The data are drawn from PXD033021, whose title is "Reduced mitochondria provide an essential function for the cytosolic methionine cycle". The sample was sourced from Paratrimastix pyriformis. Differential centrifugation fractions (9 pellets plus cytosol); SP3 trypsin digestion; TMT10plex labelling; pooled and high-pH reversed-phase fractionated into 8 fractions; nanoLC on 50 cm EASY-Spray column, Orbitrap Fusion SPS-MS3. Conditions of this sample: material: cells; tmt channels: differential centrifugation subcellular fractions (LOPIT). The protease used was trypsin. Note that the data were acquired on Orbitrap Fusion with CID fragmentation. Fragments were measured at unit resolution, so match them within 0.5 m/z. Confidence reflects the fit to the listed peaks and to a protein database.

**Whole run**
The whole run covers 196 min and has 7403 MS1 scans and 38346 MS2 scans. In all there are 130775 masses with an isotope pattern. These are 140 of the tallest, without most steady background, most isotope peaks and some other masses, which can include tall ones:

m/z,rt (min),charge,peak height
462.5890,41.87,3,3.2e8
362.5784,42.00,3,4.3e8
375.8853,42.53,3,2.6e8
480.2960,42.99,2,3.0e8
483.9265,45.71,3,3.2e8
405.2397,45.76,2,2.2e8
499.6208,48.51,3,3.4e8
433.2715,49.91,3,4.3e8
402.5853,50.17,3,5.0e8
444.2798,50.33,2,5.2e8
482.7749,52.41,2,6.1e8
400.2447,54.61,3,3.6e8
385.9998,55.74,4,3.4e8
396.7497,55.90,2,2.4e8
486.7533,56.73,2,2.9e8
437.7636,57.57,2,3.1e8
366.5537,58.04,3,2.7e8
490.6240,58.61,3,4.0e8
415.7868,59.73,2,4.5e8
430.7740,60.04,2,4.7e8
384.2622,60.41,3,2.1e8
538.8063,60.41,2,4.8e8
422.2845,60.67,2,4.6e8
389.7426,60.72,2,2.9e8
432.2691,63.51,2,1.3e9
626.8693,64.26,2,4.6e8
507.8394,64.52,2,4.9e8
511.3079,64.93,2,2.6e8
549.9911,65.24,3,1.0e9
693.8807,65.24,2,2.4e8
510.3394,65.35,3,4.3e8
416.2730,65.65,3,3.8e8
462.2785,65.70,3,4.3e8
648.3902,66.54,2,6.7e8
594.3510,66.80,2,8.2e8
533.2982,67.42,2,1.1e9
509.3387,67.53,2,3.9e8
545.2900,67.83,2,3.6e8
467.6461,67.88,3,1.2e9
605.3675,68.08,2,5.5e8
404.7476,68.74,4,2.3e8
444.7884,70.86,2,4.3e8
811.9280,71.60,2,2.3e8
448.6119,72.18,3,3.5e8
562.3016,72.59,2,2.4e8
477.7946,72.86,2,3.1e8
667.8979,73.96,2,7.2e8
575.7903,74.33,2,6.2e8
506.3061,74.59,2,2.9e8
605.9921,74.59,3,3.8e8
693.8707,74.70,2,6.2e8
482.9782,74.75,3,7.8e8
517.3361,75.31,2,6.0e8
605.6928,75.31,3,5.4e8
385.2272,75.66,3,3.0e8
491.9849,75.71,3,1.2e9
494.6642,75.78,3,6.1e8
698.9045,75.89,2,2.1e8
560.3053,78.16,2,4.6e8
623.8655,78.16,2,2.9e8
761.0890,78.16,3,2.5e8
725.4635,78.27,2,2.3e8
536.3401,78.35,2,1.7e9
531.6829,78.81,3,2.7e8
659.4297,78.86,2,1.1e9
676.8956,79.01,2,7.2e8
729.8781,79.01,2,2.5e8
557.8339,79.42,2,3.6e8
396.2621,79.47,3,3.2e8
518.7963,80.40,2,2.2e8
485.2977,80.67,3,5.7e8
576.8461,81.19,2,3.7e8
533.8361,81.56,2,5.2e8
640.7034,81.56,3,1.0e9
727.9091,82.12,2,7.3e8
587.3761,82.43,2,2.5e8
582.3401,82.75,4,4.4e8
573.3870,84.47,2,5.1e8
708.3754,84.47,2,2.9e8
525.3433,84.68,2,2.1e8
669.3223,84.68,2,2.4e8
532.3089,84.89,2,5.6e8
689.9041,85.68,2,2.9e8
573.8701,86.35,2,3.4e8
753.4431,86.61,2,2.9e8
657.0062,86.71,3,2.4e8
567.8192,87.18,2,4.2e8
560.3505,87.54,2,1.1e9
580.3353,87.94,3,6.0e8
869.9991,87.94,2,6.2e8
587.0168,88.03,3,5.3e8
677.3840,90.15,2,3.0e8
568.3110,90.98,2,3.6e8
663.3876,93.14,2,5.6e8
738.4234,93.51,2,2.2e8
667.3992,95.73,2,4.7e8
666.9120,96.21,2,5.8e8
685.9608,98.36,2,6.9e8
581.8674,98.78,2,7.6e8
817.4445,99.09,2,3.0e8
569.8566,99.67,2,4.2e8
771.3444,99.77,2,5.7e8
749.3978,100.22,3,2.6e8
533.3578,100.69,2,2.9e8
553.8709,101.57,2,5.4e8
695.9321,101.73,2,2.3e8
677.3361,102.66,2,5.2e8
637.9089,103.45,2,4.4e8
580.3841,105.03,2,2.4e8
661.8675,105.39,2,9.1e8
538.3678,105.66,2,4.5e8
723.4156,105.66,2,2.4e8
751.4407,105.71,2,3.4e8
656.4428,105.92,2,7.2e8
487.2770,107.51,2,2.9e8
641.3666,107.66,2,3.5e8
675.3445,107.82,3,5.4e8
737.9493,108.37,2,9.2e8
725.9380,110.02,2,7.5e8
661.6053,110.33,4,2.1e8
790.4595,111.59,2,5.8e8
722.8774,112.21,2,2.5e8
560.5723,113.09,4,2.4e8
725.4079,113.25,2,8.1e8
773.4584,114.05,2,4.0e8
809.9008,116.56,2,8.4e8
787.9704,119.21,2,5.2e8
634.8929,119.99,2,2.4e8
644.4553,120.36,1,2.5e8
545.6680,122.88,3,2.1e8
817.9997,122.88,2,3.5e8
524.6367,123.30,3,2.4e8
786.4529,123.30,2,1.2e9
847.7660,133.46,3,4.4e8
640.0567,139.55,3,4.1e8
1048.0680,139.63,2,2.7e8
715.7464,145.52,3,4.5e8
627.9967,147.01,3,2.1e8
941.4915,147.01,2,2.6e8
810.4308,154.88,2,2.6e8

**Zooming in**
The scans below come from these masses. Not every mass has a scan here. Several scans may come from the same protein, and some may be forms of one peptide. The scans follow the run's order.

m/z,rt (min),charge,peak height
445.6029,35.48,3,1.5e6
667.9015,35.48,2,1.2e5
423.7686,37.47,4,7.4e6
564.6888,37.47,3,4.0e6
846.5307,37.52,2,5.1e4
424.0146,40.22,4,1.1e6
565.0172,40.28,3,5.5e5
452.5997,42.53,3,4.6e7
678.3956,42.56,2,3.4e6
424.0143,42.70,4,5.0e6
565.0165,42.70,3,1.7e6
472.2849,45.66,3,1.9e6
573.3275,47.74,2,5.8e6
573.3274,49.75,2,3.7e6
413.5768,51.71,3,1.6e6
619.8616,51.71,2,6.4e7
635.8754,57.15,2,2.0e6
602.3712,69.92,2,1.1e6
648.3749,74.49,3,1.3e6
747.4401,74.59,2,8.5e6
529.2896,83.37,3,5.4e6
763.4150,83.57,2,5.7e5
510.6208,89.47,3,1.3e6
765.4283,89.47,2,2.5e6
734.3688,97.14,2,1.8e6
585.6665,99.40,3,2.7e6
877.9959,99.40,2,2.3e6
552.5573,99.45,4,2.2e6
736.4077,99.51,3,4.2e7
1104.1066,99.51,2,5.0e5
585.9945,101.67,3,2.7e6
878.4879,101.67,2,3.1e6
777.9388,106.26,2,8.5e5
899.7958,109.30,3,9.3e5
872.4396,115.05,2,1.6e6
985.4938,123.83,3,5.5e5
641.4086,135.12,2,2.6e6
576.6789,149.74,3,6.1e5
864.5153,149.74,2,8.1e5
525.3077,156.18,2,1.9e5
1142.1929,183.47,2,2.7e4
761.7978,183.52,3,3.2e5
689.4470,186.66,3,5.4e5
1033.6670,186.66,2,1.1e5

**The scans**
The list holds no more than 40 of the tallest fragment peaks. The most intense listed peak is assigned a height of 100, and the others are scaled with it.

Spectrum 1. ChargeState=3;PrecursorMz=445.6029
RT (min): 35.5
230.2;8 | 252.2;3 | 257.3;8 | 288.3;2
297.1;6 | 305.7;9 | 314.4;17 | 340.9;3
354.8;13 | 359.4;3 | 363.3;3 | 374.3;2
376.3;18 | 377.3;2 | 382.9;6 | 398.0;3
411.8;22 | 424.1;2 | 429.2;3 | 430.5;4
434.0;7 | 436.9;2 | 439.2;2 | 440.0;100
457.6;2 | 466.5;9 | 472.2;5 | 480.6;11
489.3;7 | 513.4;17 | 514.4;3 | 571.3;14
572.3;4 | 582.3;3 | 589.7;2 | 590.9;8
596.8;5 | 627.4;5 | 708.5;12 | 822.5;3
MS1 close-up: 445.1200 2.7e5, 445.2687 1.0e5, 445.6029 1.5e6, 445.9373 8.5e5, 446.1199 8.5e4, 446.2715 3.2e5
Possible sequences:
1. [TMT6plex]-ELVHNHK[TMT6plex] (99%)
From: 40S ribosomal protein S6 (PAPYR_10162, A0ABQ8UC79)
Peak labels: 257.3 y2++, 314.4 y3++, 354.8 b4++, 376.3 y1, 377.3 y1 isotope, 382.9 y4++, 411.8 b5++, 440.0 prec-H2O+++, 480.6 b6++ or y6-NH3++, 513.4 y2, 514.4 y2 isotope, 571.3 b3, 572.3 b3 isotope, 627.4 y3, 708.5 b4, 822.5 b5

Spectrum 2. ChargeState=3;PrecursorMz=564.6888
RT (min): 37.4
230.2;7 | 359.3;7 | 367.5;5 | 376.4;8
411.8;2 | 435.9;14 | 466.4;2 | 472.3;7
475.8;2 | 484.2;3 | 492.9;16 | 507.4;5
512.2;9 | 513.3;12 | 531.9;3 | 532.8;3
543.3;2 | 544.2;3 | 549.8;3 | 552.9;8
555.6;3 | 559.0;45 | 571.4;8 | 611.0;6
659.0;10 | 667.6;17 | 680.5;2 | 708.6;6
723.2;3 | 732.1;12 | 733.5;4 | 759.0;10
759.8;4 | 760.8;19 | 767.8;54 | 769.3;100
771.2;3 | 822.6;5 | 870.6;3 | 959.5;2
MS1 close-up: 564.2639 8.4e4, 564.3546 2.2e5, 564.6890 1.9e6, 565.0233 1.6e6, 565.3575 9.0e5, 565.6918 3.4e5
Compared with scan 1, this peptide measures about 357.26 Da heavier. Recurring here: scan 1's b3, b4, b5, b5++ and y1. Shifted by that mass, divided by the ion's charge: scan 1's y2 to 870.6 (y3 here), y2++ to 435.9 (y3++ here), y3++ to 492.9 (y4++ here).
Possible sequences:
1. [TMT6plex]-ELVHNHK[TMT6plex]K[TMT6plex] (99%)
From: 40S ribosomal protein S6 (PAPYR_10162, A0ABQ8UC79)
Peak labels: 367.5 y2++, 376.4 y1, 411.8 b5++, 435.9 y3++, 472.3 b2, 492.9 y4++, 559.0 prec-H2O+++, 571.4 b3, 611.0 y6++, 659.0 b7++, 667.6 y7++, 708.6 b4, 733.5 y2, 822.6 b5, 870.6 y3, 959.5 b6

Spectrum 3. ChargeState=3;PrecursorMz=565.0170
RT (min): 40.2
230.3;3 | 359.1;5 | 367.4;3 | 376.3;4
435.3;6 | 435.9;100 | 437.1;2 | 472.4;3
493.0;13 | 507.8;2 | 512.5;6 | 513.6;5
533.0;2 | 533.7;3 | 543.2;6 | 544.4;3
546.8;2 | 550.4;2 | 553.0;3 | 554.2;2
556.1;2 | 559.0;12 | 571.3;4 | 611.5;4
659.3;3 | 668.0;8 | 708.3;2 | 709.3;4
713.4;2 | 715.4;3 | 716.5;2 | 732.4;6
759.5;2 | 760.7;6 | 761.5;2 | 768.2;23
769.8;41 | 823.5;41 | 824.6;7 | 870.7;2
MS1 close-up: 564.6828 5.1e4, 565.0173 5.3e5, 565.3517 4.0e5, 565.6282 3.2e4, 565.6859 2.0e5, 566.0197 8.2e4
Against scan 2, the neutral mass is about 0.98 Da heavier. Recurring here: scan 2's b2, b3, b4, y1, y2++, y3++, y4++ and y7++.
Possible sequences:
1. [TMT6plex]-ELVHN[Deamidated]HK[TMT6plex]K[TMT6plex] (98%)
From: 40S ribosomal protein S6 (PAPYR_10162, A0ABQ8UC79)
Peak labels: 359.1 b1, 367.4 y2++, 376.3 y1, 435.9 y3++, 472.4 b2, 493.0 y4++, 559.0 prec-H2O+++, 571.3 b3, 611.5 y6++, 668.0 y7++, 708.3 b4, 823.5 b5, 824.6 b5 isotope

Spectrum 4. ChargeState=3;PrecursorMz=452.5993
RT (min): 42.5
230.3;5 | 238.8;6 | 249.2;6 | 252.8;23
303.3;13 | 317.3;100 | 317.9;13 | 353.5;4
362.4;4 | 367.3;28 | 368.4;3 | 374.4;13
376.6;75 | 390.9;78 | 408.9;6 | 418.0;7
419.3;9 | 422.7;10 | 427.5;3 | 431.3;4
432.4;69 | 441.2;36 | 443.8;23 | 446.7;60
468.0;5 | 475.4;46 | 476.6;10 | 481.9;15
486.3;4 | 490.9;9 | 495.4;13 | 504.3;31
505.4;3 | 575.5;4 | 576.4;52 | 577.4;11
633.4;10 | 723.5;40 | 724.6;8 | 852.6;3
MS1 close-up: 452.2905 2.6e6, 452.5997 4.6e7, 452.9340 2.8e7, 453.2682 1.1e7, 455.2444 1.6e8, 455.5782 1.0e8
Possible sequences:
1. [TMT6plex]-HHEFTVK[TMT6plex] (99%)
From: 40S ribosomal protein S6 (PAPYR_10162, A0ABQ8UC79)
Peak labels: 252.8 b2++, 317.3 b3++, 362.4 y4++, 367.3 b1, 368.4 b1 isotope, 390.9 b4++, 432.4 b5-H2O++, 441.2 b5++, 446.7 prec-H2O+++, 475.4 y2, 476.6 y2 isotope, 481.9 b6-H2O++, 490.9 b6++, 495.4 y6++, 504.3 b2, 505.4 b2 isotope, 576.4 y3, 577.4 y3 isotope, 633.4 b3, 723.5 y4, 724.6 y4 isotope, 852.6 y5

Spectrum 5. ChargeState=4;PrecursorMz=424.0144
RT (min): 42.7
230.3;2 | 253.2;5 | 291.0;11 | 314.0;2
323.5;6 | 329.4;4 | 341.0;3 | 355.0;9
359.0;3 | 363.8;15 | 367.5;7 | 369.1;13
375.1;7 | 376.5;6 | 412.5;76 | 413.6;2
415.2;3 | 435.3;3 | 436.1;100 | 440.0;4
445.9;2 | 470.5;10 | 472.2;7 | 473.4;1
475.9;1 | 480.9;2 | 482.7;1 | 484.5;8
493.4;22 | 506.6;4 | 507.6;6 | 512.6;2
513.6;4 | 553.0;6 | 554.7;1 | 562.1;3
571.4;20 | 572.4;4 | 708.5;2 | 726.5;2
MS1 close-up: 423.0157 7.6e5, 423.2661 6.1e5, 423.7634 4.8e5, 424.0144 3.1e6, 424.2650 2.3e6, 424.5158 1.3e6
Same neutral mass as scan 3, at another charge, but 2 min later. Shared peaks include that scan's b2, b3, b4, y3++ and y4++.
Possible sequences:
1. [TMT6plex]-ELVHN[Deamidated]HK[TMT6plex]K[TMT6plex] (98%)
From: 40S ribosomal protein S6 (PAPYR_10162, A0ABQ8UC79)
Peak labels: 355.0 b4++, 412.5 b5++, 436.1 y3++, 472.2 b2, 473.4 b2 isotope, 493.4 y4++, 562.1 y5++, 571.4 b3, 572.4 b3 isotope, 708.5 b4

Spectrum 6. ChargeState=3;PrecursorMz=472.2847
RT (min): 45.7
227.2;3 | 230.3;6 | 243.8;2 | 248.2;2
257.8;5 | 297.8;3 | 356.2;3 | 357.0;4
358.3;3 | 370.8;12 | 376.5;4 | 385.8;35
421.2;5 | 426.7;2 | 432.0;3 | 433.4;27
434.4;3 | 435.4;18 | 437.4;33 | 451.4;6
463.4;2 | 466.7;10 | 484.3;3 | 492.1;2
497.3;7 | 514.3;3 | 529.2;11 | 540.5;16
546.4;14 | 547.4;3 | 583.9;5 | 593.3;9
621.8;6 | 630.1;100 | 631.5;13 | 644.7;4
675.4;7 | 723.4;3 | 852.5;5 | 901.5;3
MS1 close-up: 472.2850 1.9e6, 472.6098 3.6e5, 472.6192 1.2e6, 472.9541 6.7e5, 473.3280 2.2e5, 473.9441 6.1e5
Possible sequences:
1. [TMT6plex]-QRPEEIGK[TMT6plex] (99%)
From: Transcriptional repressor protein-related (PAPYR_7860, A0ABQ8UC19)
Peak labels: 257.8 b2++, 370.8 b4++, 376.5 y1, 433.4 y2, 434.4 y2 isotope, 435.4 b5++, 451.4 y6++, 466.7 prec-H2O+++, 497.3 b2-NH3, 514.3 b2, 529.2 y7++, 546.4 y3, 547.4 y3 isotope, 593.3 b3-H2O, 675.4 y4, 901.5 y6

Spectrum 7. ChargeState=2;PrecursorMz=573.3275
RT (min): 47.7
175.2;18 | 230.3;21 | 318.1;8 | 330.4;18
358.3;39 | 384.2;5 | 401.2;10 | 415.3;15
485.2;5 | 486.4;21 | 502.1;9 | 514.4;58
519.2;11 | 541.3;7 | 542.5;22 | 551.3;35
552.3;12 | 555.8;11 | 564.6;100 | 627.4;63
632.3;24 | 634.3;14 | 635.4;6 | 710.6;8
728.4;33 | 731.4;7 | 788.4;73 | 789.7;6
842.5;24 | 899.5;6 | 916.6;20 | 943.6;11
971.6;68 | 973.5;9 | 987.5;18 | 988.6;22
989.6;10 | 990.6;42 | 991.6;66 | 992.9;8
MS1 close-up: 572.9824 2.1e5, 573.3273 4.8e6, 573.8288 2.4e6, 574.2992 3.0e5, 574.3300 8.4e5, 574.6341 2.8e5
Possible sequences:
1. [TMT6plex]-QGVLTNQ[Deamidated]R (99%)
From: 40S ribosomal protein S6 (PAPYR_10162, A0ABQ8UC79)
Peak labels: 175.2 y1, 330.4 a1, 358.3 b1, 401.2 y3-NH3, 415.3 b2, 486.4 a3, 514.4 b3, 519.2 y4, 564.6 prec-H2O++, 627.4 b4, 632.3 y5, 710.6 b5-H2O, 728.4 b5, 731.4 y6, 788.4 y7, 842.5 b6, 943.6 a7, 971.6 b7

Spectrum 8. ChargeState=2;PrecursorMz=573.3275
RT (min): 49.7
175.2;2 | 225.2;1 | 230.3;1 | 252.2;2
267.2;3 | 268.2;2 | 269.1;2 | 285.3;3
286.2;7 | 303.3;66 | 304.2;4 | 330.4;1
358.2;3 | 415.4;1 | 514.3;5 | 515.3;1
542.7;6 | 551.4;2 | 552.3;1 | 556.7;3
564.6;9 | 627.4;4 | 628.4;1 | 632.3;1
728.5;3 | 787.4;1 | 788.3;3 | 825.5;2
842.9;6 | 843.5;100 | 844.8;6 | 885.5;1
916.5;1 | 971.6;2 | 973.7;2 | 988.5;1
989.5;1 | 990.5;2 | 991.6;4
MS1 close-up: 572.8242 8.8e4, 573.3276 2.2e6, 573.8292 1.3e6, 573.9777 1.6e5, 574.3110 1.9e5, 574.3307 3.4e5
The same precursor as scan 7, but 2 min later. A modification may sit on another residue here, which would move the fragments between the two sites. The peaks in common include that scan's b1, b3, b4, b5, b7 and y7.
Possible sequences:
1. [TMT6plex]-QGVLTN[Deamidated]QR (99%)
From: 40S ribosomal protein S6 (PAPYR_10162, A0ABQ8UC79)
Peak labels: 285.3 y2-H2O, 286.2 y2-NH3, 303.3 y2, 358.2 b1, 514.3 b3, 515.3 b3 isotope, 564.6 prec-H2O++, 627.4 b4, 628.4 b4 isotope, 728.5 b5, 788.3 y7, 843.5 b6, 971.6 b7

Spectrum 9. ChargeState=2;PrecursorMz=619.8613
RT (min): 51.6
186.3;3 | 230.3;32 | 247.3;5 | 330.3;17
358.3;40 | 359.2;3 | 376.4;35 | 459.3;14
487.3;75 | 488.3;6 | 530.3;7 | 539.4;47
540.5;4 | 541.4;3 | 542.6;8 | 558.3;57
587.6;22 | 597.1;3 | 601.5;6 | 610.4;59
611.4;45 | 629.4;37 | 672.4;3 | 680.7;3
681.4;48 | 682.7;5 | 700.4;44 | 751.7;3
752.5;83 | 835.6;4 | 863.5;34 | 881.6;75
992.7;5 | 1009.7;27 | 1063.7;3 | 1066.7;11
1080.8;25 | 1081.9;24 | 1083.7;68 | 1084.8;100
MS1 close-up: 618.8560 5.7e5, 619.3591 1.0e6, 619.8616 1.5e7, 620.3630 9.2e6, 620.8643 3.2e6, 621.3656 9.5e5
Possible sequences:
1. [TMT6plex]-QEAAAYK[TMT6plex] (99%)
From: 40S ribosomal protein S6 (PAPYR_10162, A0ABQ8UC79)
Peak labels: 330.3 a1, 358.3 b1, 359.2 b1 isotope, 376.4 y1, 459.3 a2, 487.3 b2, 488.3 b2 isotope, 530.3 a3, 539.4 y2, 558.3 b3, 610.4 y3, 629.4 b4, 672.4 a5, 681.4 y4, 700.4 b5, 752.5 y5, 835.6 a6, 863.5 b6, 881.6 y6

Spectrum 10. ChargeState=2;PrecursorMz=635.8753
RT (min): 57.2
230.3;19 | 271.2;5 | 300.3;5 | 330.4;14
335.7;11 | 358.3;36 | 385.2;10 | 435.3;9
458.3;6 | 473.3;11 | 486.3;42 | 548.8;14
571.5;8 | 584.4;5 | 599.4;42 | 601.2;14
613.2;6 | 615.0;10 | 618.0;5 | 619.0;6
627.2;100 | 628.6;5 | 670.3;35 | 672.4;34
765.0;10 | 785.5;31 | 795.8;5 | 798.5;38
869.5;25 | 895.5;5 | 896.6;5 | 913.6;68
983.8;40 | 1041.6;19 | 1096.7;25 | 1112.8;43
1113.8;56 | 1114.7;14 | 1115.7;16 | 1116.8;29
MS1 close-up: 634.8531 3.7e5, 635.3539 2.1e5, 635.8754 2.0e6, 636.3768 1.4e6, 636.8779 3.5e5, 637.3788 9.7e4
Possible sequences:
1. [TMT6plex]-QQLAQANLR (99%)
From: Cilia- and flagella-associated protein 58 (PAPYR_8556, A0ABQ8UAD3)
Peak labels: 271.2 y2-NH3, 330.4 a1, 358.3 b1, 385.2 y3-NH3, 458.3 a2, 473.3 y4, 486.3 b2, 571.5 a3, 584.4 y5-NH3, 599.4 b3, 601.2 y5, 627.2 prec-H2O++, 670.3 b4, 672.4 y6, 785.5 y7, 798.5 b5, 869.5 b6, 895.5 y8-H2O, 896.6 y8-NH3, 913.6 y8, 1096.7 b8

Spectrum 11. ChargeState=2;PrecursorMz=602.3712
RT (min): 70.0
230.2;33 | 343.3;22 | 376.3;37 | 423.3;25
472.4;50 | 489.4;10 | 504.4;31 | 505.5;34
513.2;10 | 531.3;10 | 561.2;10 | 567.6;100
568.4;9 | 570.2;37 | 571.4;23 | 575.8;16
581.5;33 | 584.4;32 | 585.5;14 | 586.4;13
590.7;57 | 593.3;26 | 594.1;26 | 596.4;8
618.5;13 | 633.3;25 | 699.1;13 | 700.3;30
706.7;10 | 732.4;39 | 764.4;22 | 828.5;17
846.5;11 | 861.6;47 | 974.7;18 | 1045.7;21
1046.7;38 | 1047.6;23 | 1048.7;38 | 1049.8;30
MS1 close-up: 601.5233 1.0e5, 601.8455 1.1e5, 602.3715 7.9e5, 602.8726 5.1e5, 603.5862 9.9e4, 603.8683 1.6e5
Possible sequences:
1. [TMT6plex]-EIVGAEK[TMT6plex] (70%)
From: Cilia- and flagella-associated protein 58 (PAPYR_8556, A0ABQ8UAD3), if the peptide is right
Peak labels: 376.3 y1, 423.3 y6++, 472.4 b2, 571.4 b3, 593.3 prec-H2O++, 633.3 y4, 732.4 y5, 828.5 b6 or y6-NH3

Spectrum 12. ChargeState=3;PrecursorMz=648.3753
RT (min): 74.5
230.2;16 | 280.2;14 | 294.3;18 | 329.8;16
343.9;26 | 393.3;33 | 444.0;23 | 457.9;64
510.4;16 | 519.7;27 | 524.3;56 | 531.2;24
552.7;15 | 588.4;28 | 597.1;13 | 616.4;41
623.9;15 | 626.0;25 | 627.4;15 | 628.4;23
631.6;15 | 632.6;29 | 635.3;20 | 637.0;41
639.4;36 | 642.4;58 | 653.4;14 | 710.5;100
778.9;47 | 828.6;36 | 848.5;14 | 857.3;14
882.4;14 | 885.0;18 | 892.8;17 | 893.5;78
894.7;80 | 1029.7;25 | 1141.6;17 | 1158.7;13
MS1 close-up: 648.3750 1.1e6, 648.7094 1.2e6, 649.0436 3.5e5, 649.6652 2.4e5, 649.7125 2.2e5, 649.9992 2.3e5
Possible sequences:
1. [TMT6plex]-K[TMT6plex]VVEFNDEHVLR (99%)
From: 40S ribosomal protein S6 (PAPYR_10162, A0ABQ8UC79)
Peak labels: 294.3 b1++, 343.9 b2++ or y8+++, 393.3 b3++, 457.9 b4++, 519.7 b9+++, 524.3 y4, 531.2 b5++, 552.7 b10+++, 588.4 b6++, 637.0 b7-H2O++, 642.4 prec-H2O+++, 653.4 y5, 710.5 b8++, 778.9 b9++, 828.6 b10++, 882.4 y7, 885.0 b11++, 1029.7 y8, 1158.7 y9

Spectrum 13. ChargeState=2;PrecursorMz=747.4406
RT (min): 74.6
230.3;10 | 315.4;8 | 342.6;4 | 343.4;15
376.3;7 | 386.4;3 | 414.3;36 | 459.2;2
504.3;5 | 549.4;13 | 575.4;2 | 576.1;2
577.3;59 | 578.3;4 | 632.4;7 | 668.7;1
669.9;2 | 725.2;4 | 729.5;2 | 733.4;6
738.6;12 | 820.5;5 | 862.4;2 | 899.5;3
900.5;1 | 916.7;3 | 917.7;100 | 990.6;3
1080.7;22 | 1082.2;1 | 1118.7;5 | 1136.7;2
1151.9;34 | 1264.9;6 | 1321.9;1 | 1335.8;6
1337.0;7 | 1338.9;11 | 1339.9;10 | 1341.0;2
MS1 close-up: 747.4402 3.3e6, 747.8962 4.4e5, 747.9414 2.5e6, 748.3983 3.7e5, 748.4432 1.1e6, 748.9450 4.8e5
Possible sequences:
1. [TMT6plex]-IAYPSTGAQK[TMT6plex] (99%)
From: 40S ribosomal protein S6 (PAPYR_10162, A0ABQ8UC79)
Peak labels: 315.4 a1, 343.4 b1, 376.3 y1, 386.4 a2, 414.3 b2, 504.3 y2, 549.4 a3, 575.4 y3, 577.3 b3, 578.3 b3 isotope, 632.4 y4, 738.6 prec-H2O++, 820.5 y6, 862.4 b6, 899.5 y7-H2O, 917.7 y7, 990.6 b8, 1080.7 y8, 1118.7 b9, 1151.9 y9

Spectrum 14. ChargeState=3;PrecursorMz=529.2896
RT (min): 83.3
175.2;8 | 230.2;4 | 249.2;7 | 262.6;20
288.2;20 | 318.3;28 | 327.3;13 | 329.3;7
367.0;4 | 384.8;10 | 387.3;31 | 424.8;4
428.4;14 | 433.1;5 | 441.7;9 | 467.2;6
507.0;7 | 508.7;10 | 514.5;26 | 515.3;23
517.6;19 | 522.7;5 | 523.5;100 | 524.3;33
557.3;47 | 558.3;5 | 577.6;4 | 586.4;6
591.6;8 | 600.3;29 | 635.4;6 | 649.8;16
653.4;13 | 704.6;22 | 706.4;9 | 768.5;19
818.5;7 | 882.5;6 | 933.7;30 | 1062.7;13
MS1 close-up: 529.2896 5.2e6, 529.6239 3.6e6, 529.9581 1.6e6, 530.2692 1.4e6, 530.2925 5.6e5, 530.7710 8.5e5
Relative to scan 12, the neutral mass is about 357.26 Da lighter. Shared peaks include scan 12's y4, y5 and y7. Moved by the same mass, divided by the ion's charge: that scan's b9++ to 600.3 (b8++ here), b10++ to 649.8 (b9++ here), b11++ to 706.4 (b10++ here).
Possible sequences:
1. [TMT6plex]-VVEFNDEHVLR (99%)
From: 40S ribosomal protein S6 (PAPYR_10162, A0ABQ8UC79)
Peak labels: 175.2 y1, 262.6 y4++, 288.2 y2, 318.3 y5-H2O++, 327.3 y5++, 329.3 b1, 384.8 y6++, 387.3 y3, 428.4 b2, 441.7 y7++, 467.2 b6++, 522.7 b7-H2O++, 523.5 prec-H2O+++, 524.3 y4, 557.3 b3, 558.3 b3 isotope, 591.6 b8-H2O++, 600.3 b8++, 635.4 y5-H2O, 649.8 b9++, 653.4 y5, 704.6 b4, 706.4 b10++, 768.5 y6, 818.5 b5, 882.5 y7, 933.7 b6, 1062.7 b7

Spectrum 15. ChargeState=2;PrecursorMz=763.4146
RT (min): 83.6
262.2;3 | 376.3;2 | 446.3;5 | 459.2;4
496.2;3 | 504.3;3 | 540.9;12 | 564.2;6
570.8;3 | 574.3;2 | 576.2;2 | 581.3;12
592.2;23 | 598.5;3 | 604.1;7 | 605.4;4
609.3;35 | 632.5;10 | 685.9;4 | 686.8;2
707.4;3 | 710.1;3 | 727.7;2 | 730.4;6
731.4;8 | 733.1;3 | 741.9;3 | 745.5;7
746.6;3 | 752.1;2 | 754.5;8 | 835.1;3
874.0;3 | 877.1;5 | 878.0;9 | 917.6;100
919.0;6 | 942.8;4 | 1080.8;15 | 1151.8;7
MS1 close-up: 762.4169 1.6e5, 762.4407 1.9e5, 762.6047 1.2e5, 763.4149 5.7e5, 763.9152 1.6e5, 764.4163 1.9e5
Compared with scan 13, this peptide measures about 31.95 Da heavier. Recurring here: that scan's y1, y2, y4, y7, y8 and y9. Moved by the same mass: that scan's b2 to 446.3 (b4 here), b3 to 609.3 (b5 here).
Possible sequences:
1. FNIAYPSTGAQK[TMT6plex] (99%)
From: 40S ribosomal protein S6 (PAPYR_10162, A0ABQ8UC79)
Peak labels: 262.2 b2, 376.3 y1, 446.3 b4, 504.3 y2, 540.9 y8++, 581.3 a5, 592.2 b5-NH3, 609.3 b5, 632.5 y4, 754.5 prec-H2O++, 917.6 y7, 1080.8 y8, 1151.8 y9

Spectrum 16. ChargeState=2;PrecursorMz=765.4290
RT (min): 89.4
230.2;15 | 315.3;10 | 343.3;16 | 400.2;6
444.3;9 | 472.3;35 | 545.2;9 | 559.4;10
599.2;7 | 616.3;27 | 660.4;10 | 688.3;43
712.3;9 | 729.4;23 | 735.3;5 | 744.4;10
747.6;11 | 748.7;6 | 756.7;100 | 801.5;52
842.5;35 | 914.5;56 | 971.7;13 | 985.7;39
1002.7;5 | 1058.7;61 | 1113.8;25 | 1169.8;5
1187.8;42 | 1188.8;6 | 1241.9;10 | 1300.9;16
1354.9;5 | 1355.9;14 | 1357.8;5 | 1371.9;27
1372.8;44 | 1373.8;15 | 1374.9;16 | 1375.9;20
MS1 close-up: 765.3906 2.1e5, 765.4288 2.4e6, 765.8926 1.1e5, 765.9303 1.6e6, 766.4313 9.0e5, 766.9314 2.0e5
Possible sequences:
1. [TMT6plex]-LESELLAQQNR (99%)
From: Cilia- and flagella-associated protein 58 (PAPYR_8556, A0ABQ8UAD3)
Peak labels: 315.3 a1, 343.3 b1, 400.2 y3-NH3, 444.3 a2, 472.3 b2, 545.2 y4, 559.4 b3, 599.2 y5-NH3, 616.3 y5, 660.4 a4, 688.3 b4, 712.3 y6-NH3, 729.4 y6, 756.7 prec-H2O++, 801.5 b5, 842.5 y7, 914.5 b6, 971.7 y8, 985.7 b7, 1058.7 y9, 1113.8 b8, 1169.8 y10-H2O, 1187.8 y10, 1188.8 y10 isotope, 1241.9 b9, 1355.9 b10

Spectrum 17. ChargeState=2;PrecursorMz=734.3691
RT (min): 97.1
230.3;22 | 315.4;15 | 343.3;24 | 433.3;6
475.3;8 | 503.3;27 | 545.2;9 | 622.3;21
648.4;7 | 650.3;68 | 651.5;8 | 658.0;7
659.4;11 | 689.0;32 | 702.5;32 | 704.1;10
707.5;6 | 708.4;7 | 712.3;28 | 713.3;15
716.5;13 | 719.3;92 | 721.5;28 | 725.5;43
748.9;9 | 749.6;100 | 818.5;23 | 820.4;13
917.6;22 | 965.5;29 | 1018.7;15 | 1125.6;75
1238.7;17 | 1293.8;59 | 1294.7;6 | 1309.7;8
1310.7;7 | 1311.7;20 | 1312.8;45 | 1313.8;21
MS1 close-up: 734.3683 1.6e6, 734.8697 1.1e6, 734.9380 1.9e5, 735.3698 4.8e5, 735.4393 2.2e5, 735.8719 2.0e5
Possible sequences:
1. [TMT6plex]-LC[Carbamidomethyl]FVPATC[Carbamidomethyl]DR (99%)
From: Transcriptional repressor protein-related (PAPYR_7860, A0ABQ8UC19)
Peak labels: 315.4 a1, 343.3 b1, 433.3 y3-NH3, 475.3 a2, 503.3 b2, 622.3 y5, 650.3 b3, 651.5 b3 isotope, 719.3 y6, 721.5 a4, 725.5 prec-H2O++, 749.6 b4, 818.5 y7, 917.6 b6, 965.5 y8, 1018.7 b7, 1125.6 y9, 1293.8 b9, 1294.7 b9 isotope

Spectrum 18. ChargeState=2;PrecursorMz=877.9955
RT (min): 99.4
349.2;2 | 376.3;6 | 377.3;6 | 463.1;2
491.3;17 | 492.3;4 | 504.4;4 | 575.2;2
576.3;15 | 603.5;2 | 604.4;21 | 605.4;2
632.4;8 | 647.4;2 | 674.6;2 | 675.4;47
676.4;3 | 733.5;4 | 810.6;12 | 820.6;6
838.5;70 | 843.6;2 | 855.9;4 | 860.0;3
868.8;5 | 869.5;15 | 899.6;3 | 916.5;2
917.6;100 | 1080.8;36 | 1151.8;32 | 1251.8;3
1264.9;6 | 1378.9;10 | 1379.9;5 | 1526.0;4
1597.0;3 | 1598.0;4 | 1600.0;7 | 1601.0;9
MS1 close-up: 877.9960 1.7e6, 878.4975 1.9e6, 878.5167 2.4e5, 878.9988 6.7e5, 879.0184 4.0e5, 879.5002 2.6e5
Relative to scan 15, the neutral mass is about 229.16 Da heavier. Shared peaks include that scan's y1, y2, y4, y7, y8 and y9. Shifted by that mass: scan 15's b2 to 491.3, b4 to 675.4, b5 to 838.5.
Possible sequences:
1. [TMT6plex]-FNIAYPSTGAQK[TMT6plex] (99%)
From: 40S ribosomal protein S6 (PAPYR_10162, A0ABQ8UC79)
Peak labels: 349.2 a1, 376.3 y1, 463.1 a2, 491.3 b2, 492.3 b2 isotope, 504.4 y2, 575.2 y3, 576.3 a3 or y9++, 604.4 b3, 605.4 b3 isotope, 632.4 y4, 647.4 a4, 675.4 b4, 676.4 b4 isotope, 733.5 y5, 810.6 a5, 838.5 b5, 899.6 y7-H2O, 917.6 y7, 1080.8 y8, 1151.8 y9, 1251.8 b10, 1264.9 y10, 1378.9 y11

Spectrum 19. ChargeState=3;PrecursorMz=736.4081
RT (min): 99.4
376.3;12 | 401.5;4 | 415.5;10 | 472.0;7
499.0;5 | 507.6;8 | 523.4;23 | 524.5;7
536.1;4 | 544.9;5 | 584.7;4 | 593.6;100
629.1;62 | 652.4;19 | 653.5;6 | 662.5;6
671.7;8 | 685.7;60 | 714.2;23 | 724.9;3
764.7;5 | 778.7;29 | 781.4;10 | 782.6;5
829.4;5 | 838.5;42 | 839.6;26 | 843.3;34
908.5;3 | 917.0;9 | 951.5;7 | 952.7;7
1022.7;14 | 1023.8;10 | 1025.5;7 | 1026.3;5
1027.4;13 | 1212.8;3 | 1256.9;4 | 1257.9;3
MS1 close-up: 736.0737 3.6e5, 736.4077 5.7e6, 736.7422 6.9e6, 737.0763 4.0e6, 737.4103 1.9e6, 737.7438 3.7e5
Possible sequences:
1. [TMT6plex]-RISNEIAGDALGEEFK[TMT6plex] (99%)
From: 40S ribosomal protein S6 (PAPYR_10162, A0ABQ8UC79)
Peak labels: 376.3 y1, 415.5 b5++, 472.0 b6++, 507.6 b7++, 523.4 y2, 524.5 y2 isotope, 536.1 b8++, 593.6 b9++, 629.1 b10++, 652.4 y3, 653.5 y3 isotope, 685.7 b11++, 714.2 b12++, 778.7 b13++, 781.4 y4, 829.4 b5, 838.5 y5, 839.6 y5 isotope, 843.3 b14++, 951.5 y6, 1022.7 y7, 1023.8 y7 isotope

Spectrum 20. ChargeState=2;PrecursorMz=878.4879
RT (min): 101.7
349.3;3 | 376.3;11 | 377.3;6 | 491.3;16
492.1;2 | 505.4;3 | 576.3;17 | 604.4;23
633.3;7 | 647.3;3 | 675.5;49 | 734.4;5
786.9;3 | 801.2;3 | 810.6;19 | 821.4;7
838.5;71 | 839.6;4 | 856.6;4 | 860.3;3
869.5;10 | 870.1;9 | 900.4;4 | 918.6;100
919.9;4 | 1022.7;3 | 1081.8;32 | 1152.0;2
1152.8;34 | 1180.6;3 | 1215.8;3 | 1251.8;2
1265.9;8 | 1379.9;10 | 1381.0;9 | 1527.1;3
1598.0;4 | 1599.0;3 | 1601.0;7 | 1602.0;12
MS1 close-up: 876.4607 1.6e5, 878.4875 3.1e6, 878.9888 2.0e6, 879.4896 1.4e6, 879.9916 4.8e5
Against scan 18, the neutral mass is about 0.98 Da heavier. Recurring here: that scan's b2, b3, b4, b5, b10 and y1.
Possible sequences:
1. [TMT6plex]-FNIAYPSTGAQ[Deamidated]K[TMT6plex] (99%)
From: 40S ribosomal protein S6 (PAPYR_10162, A0ABQ8UC79)
Peak labels: 349.3 a1, 376.3 y1, 491.3 b2, 492.1 b2 isotope, 505.4 y2, 576.3 y3 or a3, 604.4 b3, 647.3 a4, 675.5 b4, 734.4 y5, 810.6 a5, 838.5 b5, 839.6 b5 isotope, 869.5 prec-H2O++, 900.4 y7-H2O, 918.6 y7, 1022.7 b7, 1081.8 y8, 1152.8 y9, 1180.6 b9, 1251.8 b10, 1265.9 y10, 1379.9 y11, 1381.0 y11 isotope

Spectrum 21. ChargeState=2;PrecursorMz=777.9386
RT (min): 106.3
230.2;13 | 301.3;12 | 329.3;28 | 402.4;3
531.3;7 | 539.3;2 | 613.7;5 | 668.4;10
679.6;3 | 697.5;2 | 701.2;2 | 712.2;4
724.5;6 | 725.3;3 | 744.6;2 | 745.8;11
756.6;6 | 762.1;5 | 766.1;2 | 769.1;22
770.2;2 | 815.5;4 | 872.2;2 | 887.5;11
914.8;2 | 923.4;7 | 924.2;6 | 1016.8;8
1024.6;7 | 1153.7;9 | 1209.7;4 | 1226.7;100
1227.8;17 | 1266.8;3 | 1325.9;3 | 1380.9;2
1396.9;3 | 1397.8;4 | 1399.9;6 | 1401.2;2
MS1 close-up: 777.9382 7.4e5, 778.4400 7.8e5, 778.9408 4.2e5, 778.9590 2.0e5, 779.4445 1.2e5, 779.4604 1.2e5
Possible sequences:
1. [TMT6plex]-VPSFAERHGGIR (60%)
From: Bisphosphoglycerate-independent phosphoglycerate mutase (PAPYR_3313, A0ABQ8UQJ3), if the peptide is right
Peak labels: 301.3 a1, 329.3 b1, 402.4 y4, 539.3 y5, 769.1 prec-H2O++, 1016.8 b7, 1024.6 y9-H2O, 1153.7 b8, 1209.7 y11-NH3, 1226.7 y11, 1227.8 y11 isotope, 1380.9 b11

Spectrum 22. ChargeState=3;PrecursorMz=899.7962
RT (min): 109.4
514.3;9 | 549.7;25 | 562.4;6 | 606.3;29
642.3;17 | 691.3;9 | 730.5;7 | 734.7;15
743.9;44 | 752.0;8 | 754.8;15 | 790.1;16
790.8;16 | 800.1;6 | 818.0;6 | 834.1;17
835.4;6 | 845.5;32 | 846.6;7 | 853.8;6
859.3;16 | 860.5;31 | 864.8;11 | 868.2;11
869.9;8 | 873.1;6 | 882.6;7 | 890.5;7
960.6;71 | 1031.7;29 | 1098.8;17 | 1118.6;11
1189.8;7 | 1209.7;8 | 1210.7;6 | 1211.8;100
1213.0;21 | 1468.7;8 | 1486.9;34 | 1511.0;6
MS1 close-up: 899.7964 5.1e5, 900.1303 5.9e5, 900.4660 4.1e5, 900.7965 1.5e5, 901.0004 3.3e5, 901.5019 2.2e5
Possible sequences:
1. [TMT6plex]-ATSTTPAPAAIPEAASADPWQTASR (90%)
From: Uncharacterized protein (PAPYR_5808, A0ABQ8ULP2)
Peak labels: 562.4 y5, 691.3 b5, 730.5 y6-H2O, 743.9 y14++, 754.8 b14++, 790.8 b15++, 834.1 b16++, 845.5 y7, 846.6 y7 isotope, 859.3 b7, 860.5 b17-H2O++, 869.9 b17++, 960.6 y8, 1031.7 y9, 1098.8 b10, 1118.6 y10, 1189.8 y11, 1209.7 b23-H2O++, 1211.8 b11, 1213.0 b11 isotope, 1468.7 y14-H2O, 1486.9 y14

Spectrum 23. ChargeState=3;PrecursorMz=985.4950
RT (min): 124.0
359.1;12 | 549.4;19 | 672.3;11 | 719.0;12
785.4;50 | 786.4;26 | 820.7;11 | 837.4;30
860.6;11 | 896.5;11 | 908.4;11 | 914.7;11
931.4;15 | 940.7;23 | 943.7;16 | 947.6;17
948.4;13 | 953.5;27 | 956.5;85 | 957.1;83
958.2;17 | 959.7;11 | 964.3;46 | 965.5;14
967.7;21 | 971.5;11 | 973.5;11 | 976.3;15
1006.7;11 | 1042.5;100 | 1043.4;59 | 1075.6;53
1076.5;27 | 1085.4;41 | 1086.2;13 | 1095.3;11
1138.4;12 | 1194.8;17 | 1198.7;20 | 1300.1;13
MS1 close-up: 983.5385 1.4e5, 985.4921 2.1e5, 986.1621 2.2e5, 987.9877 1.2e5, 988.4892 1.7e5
Possible sequences:
1. [TMT6plex]-VEVDLPC[Carbamidomethyl]PPPTDGSGQPASGTLTLC[Carbamidomethyl]R selected as M+1 (90%)
From: Xanthine dehydrogenase (PAPYR_7482, A0ABQ8UD14)
Peak labels: 549.4 y4, 672.3 b4, 785.4 b5, 786.4 b5 isotope, 820.7 y7, 908.4 y18++, 947.6 y19-H2O++, 956.5 y19++, 1042.5 b7, 1043.4 b7 isotope, 1075.6 y10, 1076.5 y10 isotope, 1085.4 y21++

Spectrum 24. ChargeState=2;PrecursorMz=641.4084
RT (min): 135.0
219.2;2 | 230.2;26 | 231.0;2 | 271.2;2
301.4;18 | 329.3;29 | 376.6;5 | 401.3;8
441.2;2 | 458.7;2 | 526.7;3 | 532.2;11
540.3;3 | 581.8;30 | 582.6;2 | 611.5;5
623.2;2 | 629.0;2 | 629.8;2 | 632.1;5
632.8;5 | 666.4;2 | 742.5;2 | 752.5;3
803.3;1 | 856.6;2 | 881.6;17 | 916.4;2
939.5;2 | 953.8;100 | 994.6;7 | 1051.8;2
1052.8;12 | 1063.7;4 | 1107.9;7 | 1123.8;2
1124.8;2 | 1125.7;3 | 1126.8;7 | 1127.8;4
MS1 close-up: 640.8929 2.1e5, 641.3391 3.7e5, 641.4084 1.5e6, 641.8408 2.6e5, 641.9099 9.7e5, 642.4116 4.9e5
Possible sequences:
1. [TMT6plex]-VPNVLEILR (98%)
From: Transcriptional repressor protein-related (PAPYR_7860, A0ABQ8UC19)
Peak labels: 301.4 a1, 329.3 b1, 401.3 y3, 540.3 b3, 611.5 a4, 752.5 b5, 881.6 b6, 953.8 y8, 994.6 b7, 1107.9 b8

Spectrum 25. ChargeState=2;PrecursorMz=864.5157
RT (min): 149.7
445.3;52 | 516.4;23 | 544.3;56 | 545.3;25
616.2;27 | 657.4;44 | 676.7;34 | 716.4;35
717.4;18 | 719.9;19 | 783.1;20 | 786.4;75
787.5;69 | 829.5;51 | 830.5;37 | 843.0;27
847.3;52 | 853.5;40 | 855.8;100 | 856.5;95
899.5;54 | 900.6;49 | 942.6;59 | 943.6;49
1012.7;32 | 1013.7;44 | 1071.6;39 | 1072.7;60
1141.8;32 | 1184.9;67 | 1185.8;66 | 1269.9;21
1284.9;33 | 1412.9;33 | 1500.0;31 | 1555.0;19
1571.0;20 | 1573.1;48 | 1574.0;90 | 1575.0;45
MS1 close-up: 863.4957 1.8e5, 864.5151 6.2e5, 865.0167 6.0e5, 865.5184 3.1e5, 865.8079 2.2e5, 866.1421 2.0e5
Possible sequences:
1. [TMT6plex]-SQVLELLQQTLAR (99%)
From: Transcriptional repressor protein-related (PAPYR_7860, A0ABQ8UC19)
Peak labels: 445.3 b2, 516.4 a3, 544.3 b3, 545.3 b3 isotope, 657.4 b4, 716.4 y6, 717.4 y6 isotope, 786.4 b5, 829.5 y7, 855.8 prec-H2O++, 856.5 prec-NH3++, 899.5 b6, 942.6 y8, 1012.7 b7, 1071.6 y9, 1184.9 y10

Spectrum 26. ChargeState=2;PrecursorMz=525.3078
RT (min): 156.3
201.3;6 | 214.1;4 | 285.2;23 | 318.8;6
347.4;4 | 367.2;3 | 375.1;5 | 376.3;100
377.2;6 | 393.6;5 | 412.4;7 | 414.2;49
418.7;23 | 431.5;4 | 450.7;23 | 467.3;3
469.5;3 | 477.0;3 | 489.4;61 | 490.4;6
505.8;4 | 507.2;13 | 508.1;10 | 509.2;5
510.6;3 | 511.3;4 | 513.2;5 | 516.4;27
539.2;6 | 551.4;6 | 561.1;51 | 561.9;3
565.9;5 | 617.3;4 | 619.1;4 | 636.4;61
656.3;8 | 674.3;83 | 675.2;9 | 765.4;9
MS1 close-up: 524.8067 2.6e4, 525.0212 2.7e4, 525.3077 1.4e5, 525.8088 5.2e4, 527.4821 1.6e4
Possible sequences: no peptide assigned

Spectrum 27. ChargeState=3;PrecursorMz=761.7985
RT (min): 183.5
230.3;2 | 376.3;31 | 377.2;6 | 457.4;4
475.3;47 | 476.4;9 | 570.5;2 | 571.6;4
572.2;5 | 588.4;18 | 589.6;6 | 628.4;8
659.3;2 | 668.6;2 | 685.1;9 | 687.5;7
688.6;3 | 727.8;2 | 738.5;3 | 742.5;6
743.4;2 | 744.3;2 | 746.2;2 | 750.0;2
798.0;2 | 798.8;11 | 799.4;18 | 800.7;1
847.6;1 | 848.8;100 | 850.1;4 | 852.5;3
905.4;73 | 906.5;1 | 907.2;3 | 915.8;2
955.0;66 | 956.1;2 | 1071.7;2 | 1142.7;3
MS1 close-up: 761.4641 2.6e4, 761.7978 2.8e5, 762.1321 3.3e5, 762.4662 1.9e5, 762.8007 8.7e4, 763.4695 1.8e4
Possible sequences:
1. [TMT6plex]-GC[Carbamidomethyl]IVSPDIAILDLVLVK[TMT6plex] (99%)
From: 40S ribosomal protein S6 (PAPYR_10162, A0ABQ8UC79)
Peak labels: 376.3 y1, 377.2 y1 isotope, 457.4 y2-H2O, 475.3 y2, 476.4 y2 isotope, 588.4 y3, 628.4 b10++, 659.3 b4, 685.1 b11++, 687.5 y4, 688.6 y4 isotope, 742.5 b12++, 799.4 b13++, 848.8 b14++, 905.4 b15++, 955.0 b16++, 1071.7 b8, 1142.7 b9

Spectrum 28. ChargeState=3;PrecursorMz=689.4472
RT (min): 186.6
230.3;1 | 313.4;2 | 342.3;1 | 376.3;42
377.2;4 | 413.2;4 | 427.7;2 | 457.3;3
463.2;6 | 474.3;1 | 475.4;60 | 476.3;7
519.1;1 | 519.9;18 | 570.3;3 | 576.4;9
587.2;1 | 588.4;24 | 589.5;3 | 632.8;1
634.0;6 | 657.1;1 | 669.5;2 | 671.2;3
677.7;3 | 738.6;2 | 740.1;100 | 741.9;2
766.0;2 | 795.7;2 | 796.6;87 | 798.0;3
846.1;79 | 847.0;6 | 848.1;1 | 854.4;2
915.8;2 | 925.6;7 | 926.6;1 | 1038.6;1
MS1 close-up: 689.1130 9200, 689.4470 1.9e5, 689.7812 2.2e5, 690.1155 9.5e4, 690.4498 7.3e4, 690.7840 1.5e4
Compared with scan 27, the neutral mass is about 217.05 Da lighter. Recurring here: scan 27's y1, y2 and y3. Moved by the same mass, divided by the ion's charge: that scan's b8 to 854.4 (b6 here), b9 to 925.6 (b7 here), b10++ to 519.9 (b8++ here), b11++ to 576.4 (b9++ here), b12++ to 634.0 (b10++ here).
Possible sequences:
1. [TMT6plex]-IVSPDIAILDLVLVK[TMT6plex] (99%)
From: 40S ribosomal protein S6 (PAPYR_10162, A0ABQ8UC79)
Peak labels: 376.3 y1, 377.2 y1 isotope, 457.3 y2-H2O, 463.2 b7++, 475.4 y2, 476.3 y2 isotope, 519.9 b8++, 576.4 b9++, 588.4 y3, 589.5 y3 isotope, 634.0 b10++, 740.1 b12++, 796.6 b13++, 846.1 b14++, 854.4 b6, 925.6 b7, 926.6 b7 isotope, 1038.6 b8

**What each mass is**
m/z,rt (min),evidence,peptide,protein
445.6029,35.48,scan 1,[TMT6plex]-ELVHNHK[TMT6plex],40S ribosomal protein S6 (A0ABQ8UC79)
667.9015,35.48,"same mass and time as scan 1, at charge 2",[TMT6plex]-ELVHNHK[TMT6plex],40S ribosomal protein S6 (A0ABQ8UC79)
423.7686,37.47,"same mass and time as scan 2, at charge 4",[TMT6plex]-ELVHNHK[TMT6plex]K[TMT6plex],40S ribosomal protein S6 (A0ABQ8UC79)
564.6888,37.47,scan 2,[TMT6plex]-ELVHNHK[TMT6plex]K[TMT6plex],40S ribosomal protein S6 (A0ABQ8UC79)
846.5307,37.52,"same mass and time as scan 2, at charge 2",[TMT6plex]-ELVHNHK[TMT6plex]K[TMT6plex],40S ribosomal protein S6 (A0ABQ8UC79)
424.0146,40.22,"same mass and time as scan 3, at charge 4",[TMT6plex]-ELVHN[Deamidated]HK[TMT6plex]K[TMT6plex],40S ribosomal protein S6 (A0ABQ8UC79)
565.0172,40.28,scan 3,[TMT6plex]-ELVHN[Deamidated]HK[TMT6plex]K[TMT6plex],40S ribosomal protein S6 (A0ABQ8UC79)
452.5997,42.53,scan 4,[TMT6plex]-HHEFTVK[TMT6plex],40S ribosomal protein S6 (A0ABQ8UC79)
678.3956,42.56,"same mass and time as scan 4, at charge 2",[TMT6plex]-HHEFTVK[TMT6plex],40S ribosomal protein S6 (A0ABQ8UC79)
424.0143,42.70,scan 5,[TMT6plex]-ELVHN[Deamidated]HK[TMT6plex]K[TMT6plex],40S ribosomal protein S6 (A0ABQ8UC79)
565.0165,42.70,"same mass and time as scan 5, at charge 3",[TMT6plex]-ELVHN[Deamidated]HK[TMT6plex]K[TMT6plex],40S ribosomal protein S6 (A0ABQ8UC79)
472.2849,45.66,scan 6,[TMT6plex]-QRPEEIGK[TMT6plex],Transcriptional repressor protein-related (A0ABQ8UC19)
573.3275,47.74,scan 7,[TMT6plex]-QGVLTNQ[Deamidated]R,40S ribosomal protein S6 (A0ABQ8UC79)
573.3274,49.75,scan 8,[TMT6plex]-QGVLTN[Deamidated]QR,40S ribosomal protein S6 (A0ABQ8UC79)
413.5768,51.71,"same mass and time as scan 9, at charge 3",[TMT6plex]-QEAAAYK[TMT6plex],40S ribosomal protein S6 (A0ABQ8UC79)
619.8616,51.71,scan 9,[TMT6plex]-QEAAAYK[TMT6plex],40S ribosomal protein S6 (A0ABQ8UC79)
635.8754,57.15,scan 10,[TMT6plex]-QQLAQANLR,Cilia- and flagella-associated protein 58 (A0ABQ8UAD3)
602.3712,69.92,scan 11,[TMT6plex]-EIVGAEK[TMT6plex] (uncertain),"Cilia- and flagella-associated protein 58 (A0ABQ8UAD3), if the peptide is right"
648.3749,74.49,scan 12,[TMT6plex]-K[TMT6plex]VVEFNDEHVLR,40S ribosomal protein S6 (A0ABQ8UC79)
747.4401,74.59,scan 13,[TMT6plex]-IAYPSTGAQK[TMT6plex],40S ribosomal protein S6 (A0ABQ8UC79)
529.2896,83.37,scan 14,[TMT6plex]-VVEFNDEHVLR,40S ribosomal protein S6 (A0ABQ8UC79)
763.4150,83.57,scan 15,FNIAYPSTGAQK[TMT6plex],40S ribosomal protein S6 (A0ABQ8UC79)
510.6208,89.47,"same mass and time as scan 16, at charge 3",[TMT6plex]-LESELLAQQNR,Cilia- and flagella-associated protein 58 (A0ABQ8UAD3)
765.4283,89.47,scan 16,[TMT6plex]-LESELLAQQNR,Cilia- and flagella-associated protein 58 (A0ABQ8UAD3)
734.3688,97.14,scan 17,[TMT6plex]-LC[Carbamidomethyl]FVPATC[Carbamidomethyl]DR,Transcriptional repressor protein-related (A0ABQ8UC19)
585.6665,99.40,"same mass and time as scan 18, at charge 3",[TMT6plex]-FNIAYPSTGAQK[TMT6plex],40S ribosomal protein S6 (A0ABQ8UC79)
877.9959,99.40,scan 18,[TMT6plex]-FNIAYPSTGAQK[TMT6plex],40S ribosomal protein S6 (A0ABQ8UC79)
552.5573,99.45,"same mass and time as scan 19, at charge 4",[TMT6plex]-RISNEIAGDALGEEFK[TMT6plex],40S ribosomal protein S6 (A0ABQ8UC79)
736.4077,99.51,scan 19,[TMT6plex]-RISNEIAGDALGEEFK[TMT6plex],40S ribosomal protein S6 (A0ABQ8UC79)
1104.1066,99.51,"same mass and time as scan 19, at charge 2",[TMT6plex]-RISNEIAGDALGEEFK[TMT6plex],40S ribosomal protein S6 (A0ABQ8UC79)
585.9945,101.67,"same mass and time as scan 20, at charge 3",[TMT6plex]-FNIAYPSTGAQ[Deamidated]K[TMT6plex],40S ribosomal protein S6 (A0ABQ8UC79)
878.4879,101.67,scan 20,[TMT6plex]-FNIAYPSTGAQ[Deamidated]K[TMT6plex],40S ribosomal protein S6 (A0ABQ8UC79)
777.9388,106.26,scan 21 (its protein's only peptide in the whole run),[TMT6plex]-VPSFAERHGGIR (uncertain),"Bisphosphoglycerate-independent phosphoglycerate mutase (A0ABQ8UQJ3), if the peptide is right (rests on one peptide)"
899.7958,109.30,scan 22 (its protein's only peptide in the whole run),[TMT6plex]-ATSTTPAPAAIPEAASADPWQTASR,Uncharacterized protein (A0ABQ8ULP2) (rests on one peptide)
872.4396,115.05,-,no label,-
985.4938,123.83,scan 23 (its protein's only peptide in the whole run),[TMT6plex]-VEVDLPC[Carbamidomethyl]PPPTDGSGQPASGTLTLC[Carbamidomethyl]R selected as M+1,Xanthine dehydrogenase (A0ABQ8UD14) (rests on one peptide)
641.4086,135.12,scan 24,[TMT6plex]-VPNVLEILR,Transcriptional repressor protein-related (A0ABQ8UC19)
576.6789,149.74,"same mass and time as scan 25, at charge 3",[TMT6plex]-SQVLELLQQTLAR,Transcriptional repressor protein-related (A0ABQ8UC19)
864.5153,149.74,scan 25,[TMT6plex]-SQVLELLQQTLAR,Transcriptional repressor protein-related (A0ABQ8UC19)
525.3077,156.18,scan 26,no label,-
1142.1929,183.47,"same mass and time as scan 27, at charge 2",[TMT6plex]-GC[Carbamidomethyl]IVSPDIAILDLVLVK[TMT6plex],40S ribosomal protein S6 (A0ABQ8UC79)
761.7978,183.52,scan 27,[TMT6plex]-GC[Carbamidomethyl]IVSPDIAILDLVLVK[TMT6plex],40S ribosomal protein S6 (A0ABQ8UC79)
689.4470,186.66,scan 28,[TMT6plex]-IVSPDIAILDLVLVK[TMT6plex],40S ribosomal protein S6 (A0ABQ8UC79)
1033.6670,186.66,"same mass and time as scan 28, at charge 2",[TMT6plex]-IVSPDIAILDLVLVK[TMT6plex],40S ribosomal protein S6 (A0ABQ8UC79)

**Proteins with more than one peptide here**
- Scans 1, 2, 3, 4, 5, 7, 8, 9, 12, 13, 14, 15, 18, 19, 20, 27 and 28: 12 peptides of 40S ribosomal protein S6 (PAPYR_10162, A0ABQ8UC79). These scans cover residues 3-25, 31-46, 65-72, 99-115, 185-191 and 200-214 of its 234 residues.
- Scans 6, 17, 24 and 25: 4 peptides of Transcriptional repressor protein-related (PAPYR_7860, A0ABQ8UC19). These scans cover residues 175-182, 319-340 and 1603-1612 of its 1757 residues.
- Scans 10 and 16: 2 peptides of Cilia- and flagella-associated protein 58 (PAPYR_8556, A0ABQ8UAD3). These scans cover residues 298-306 and 729-739 of its 910 residues. Scan 11 may belong here too.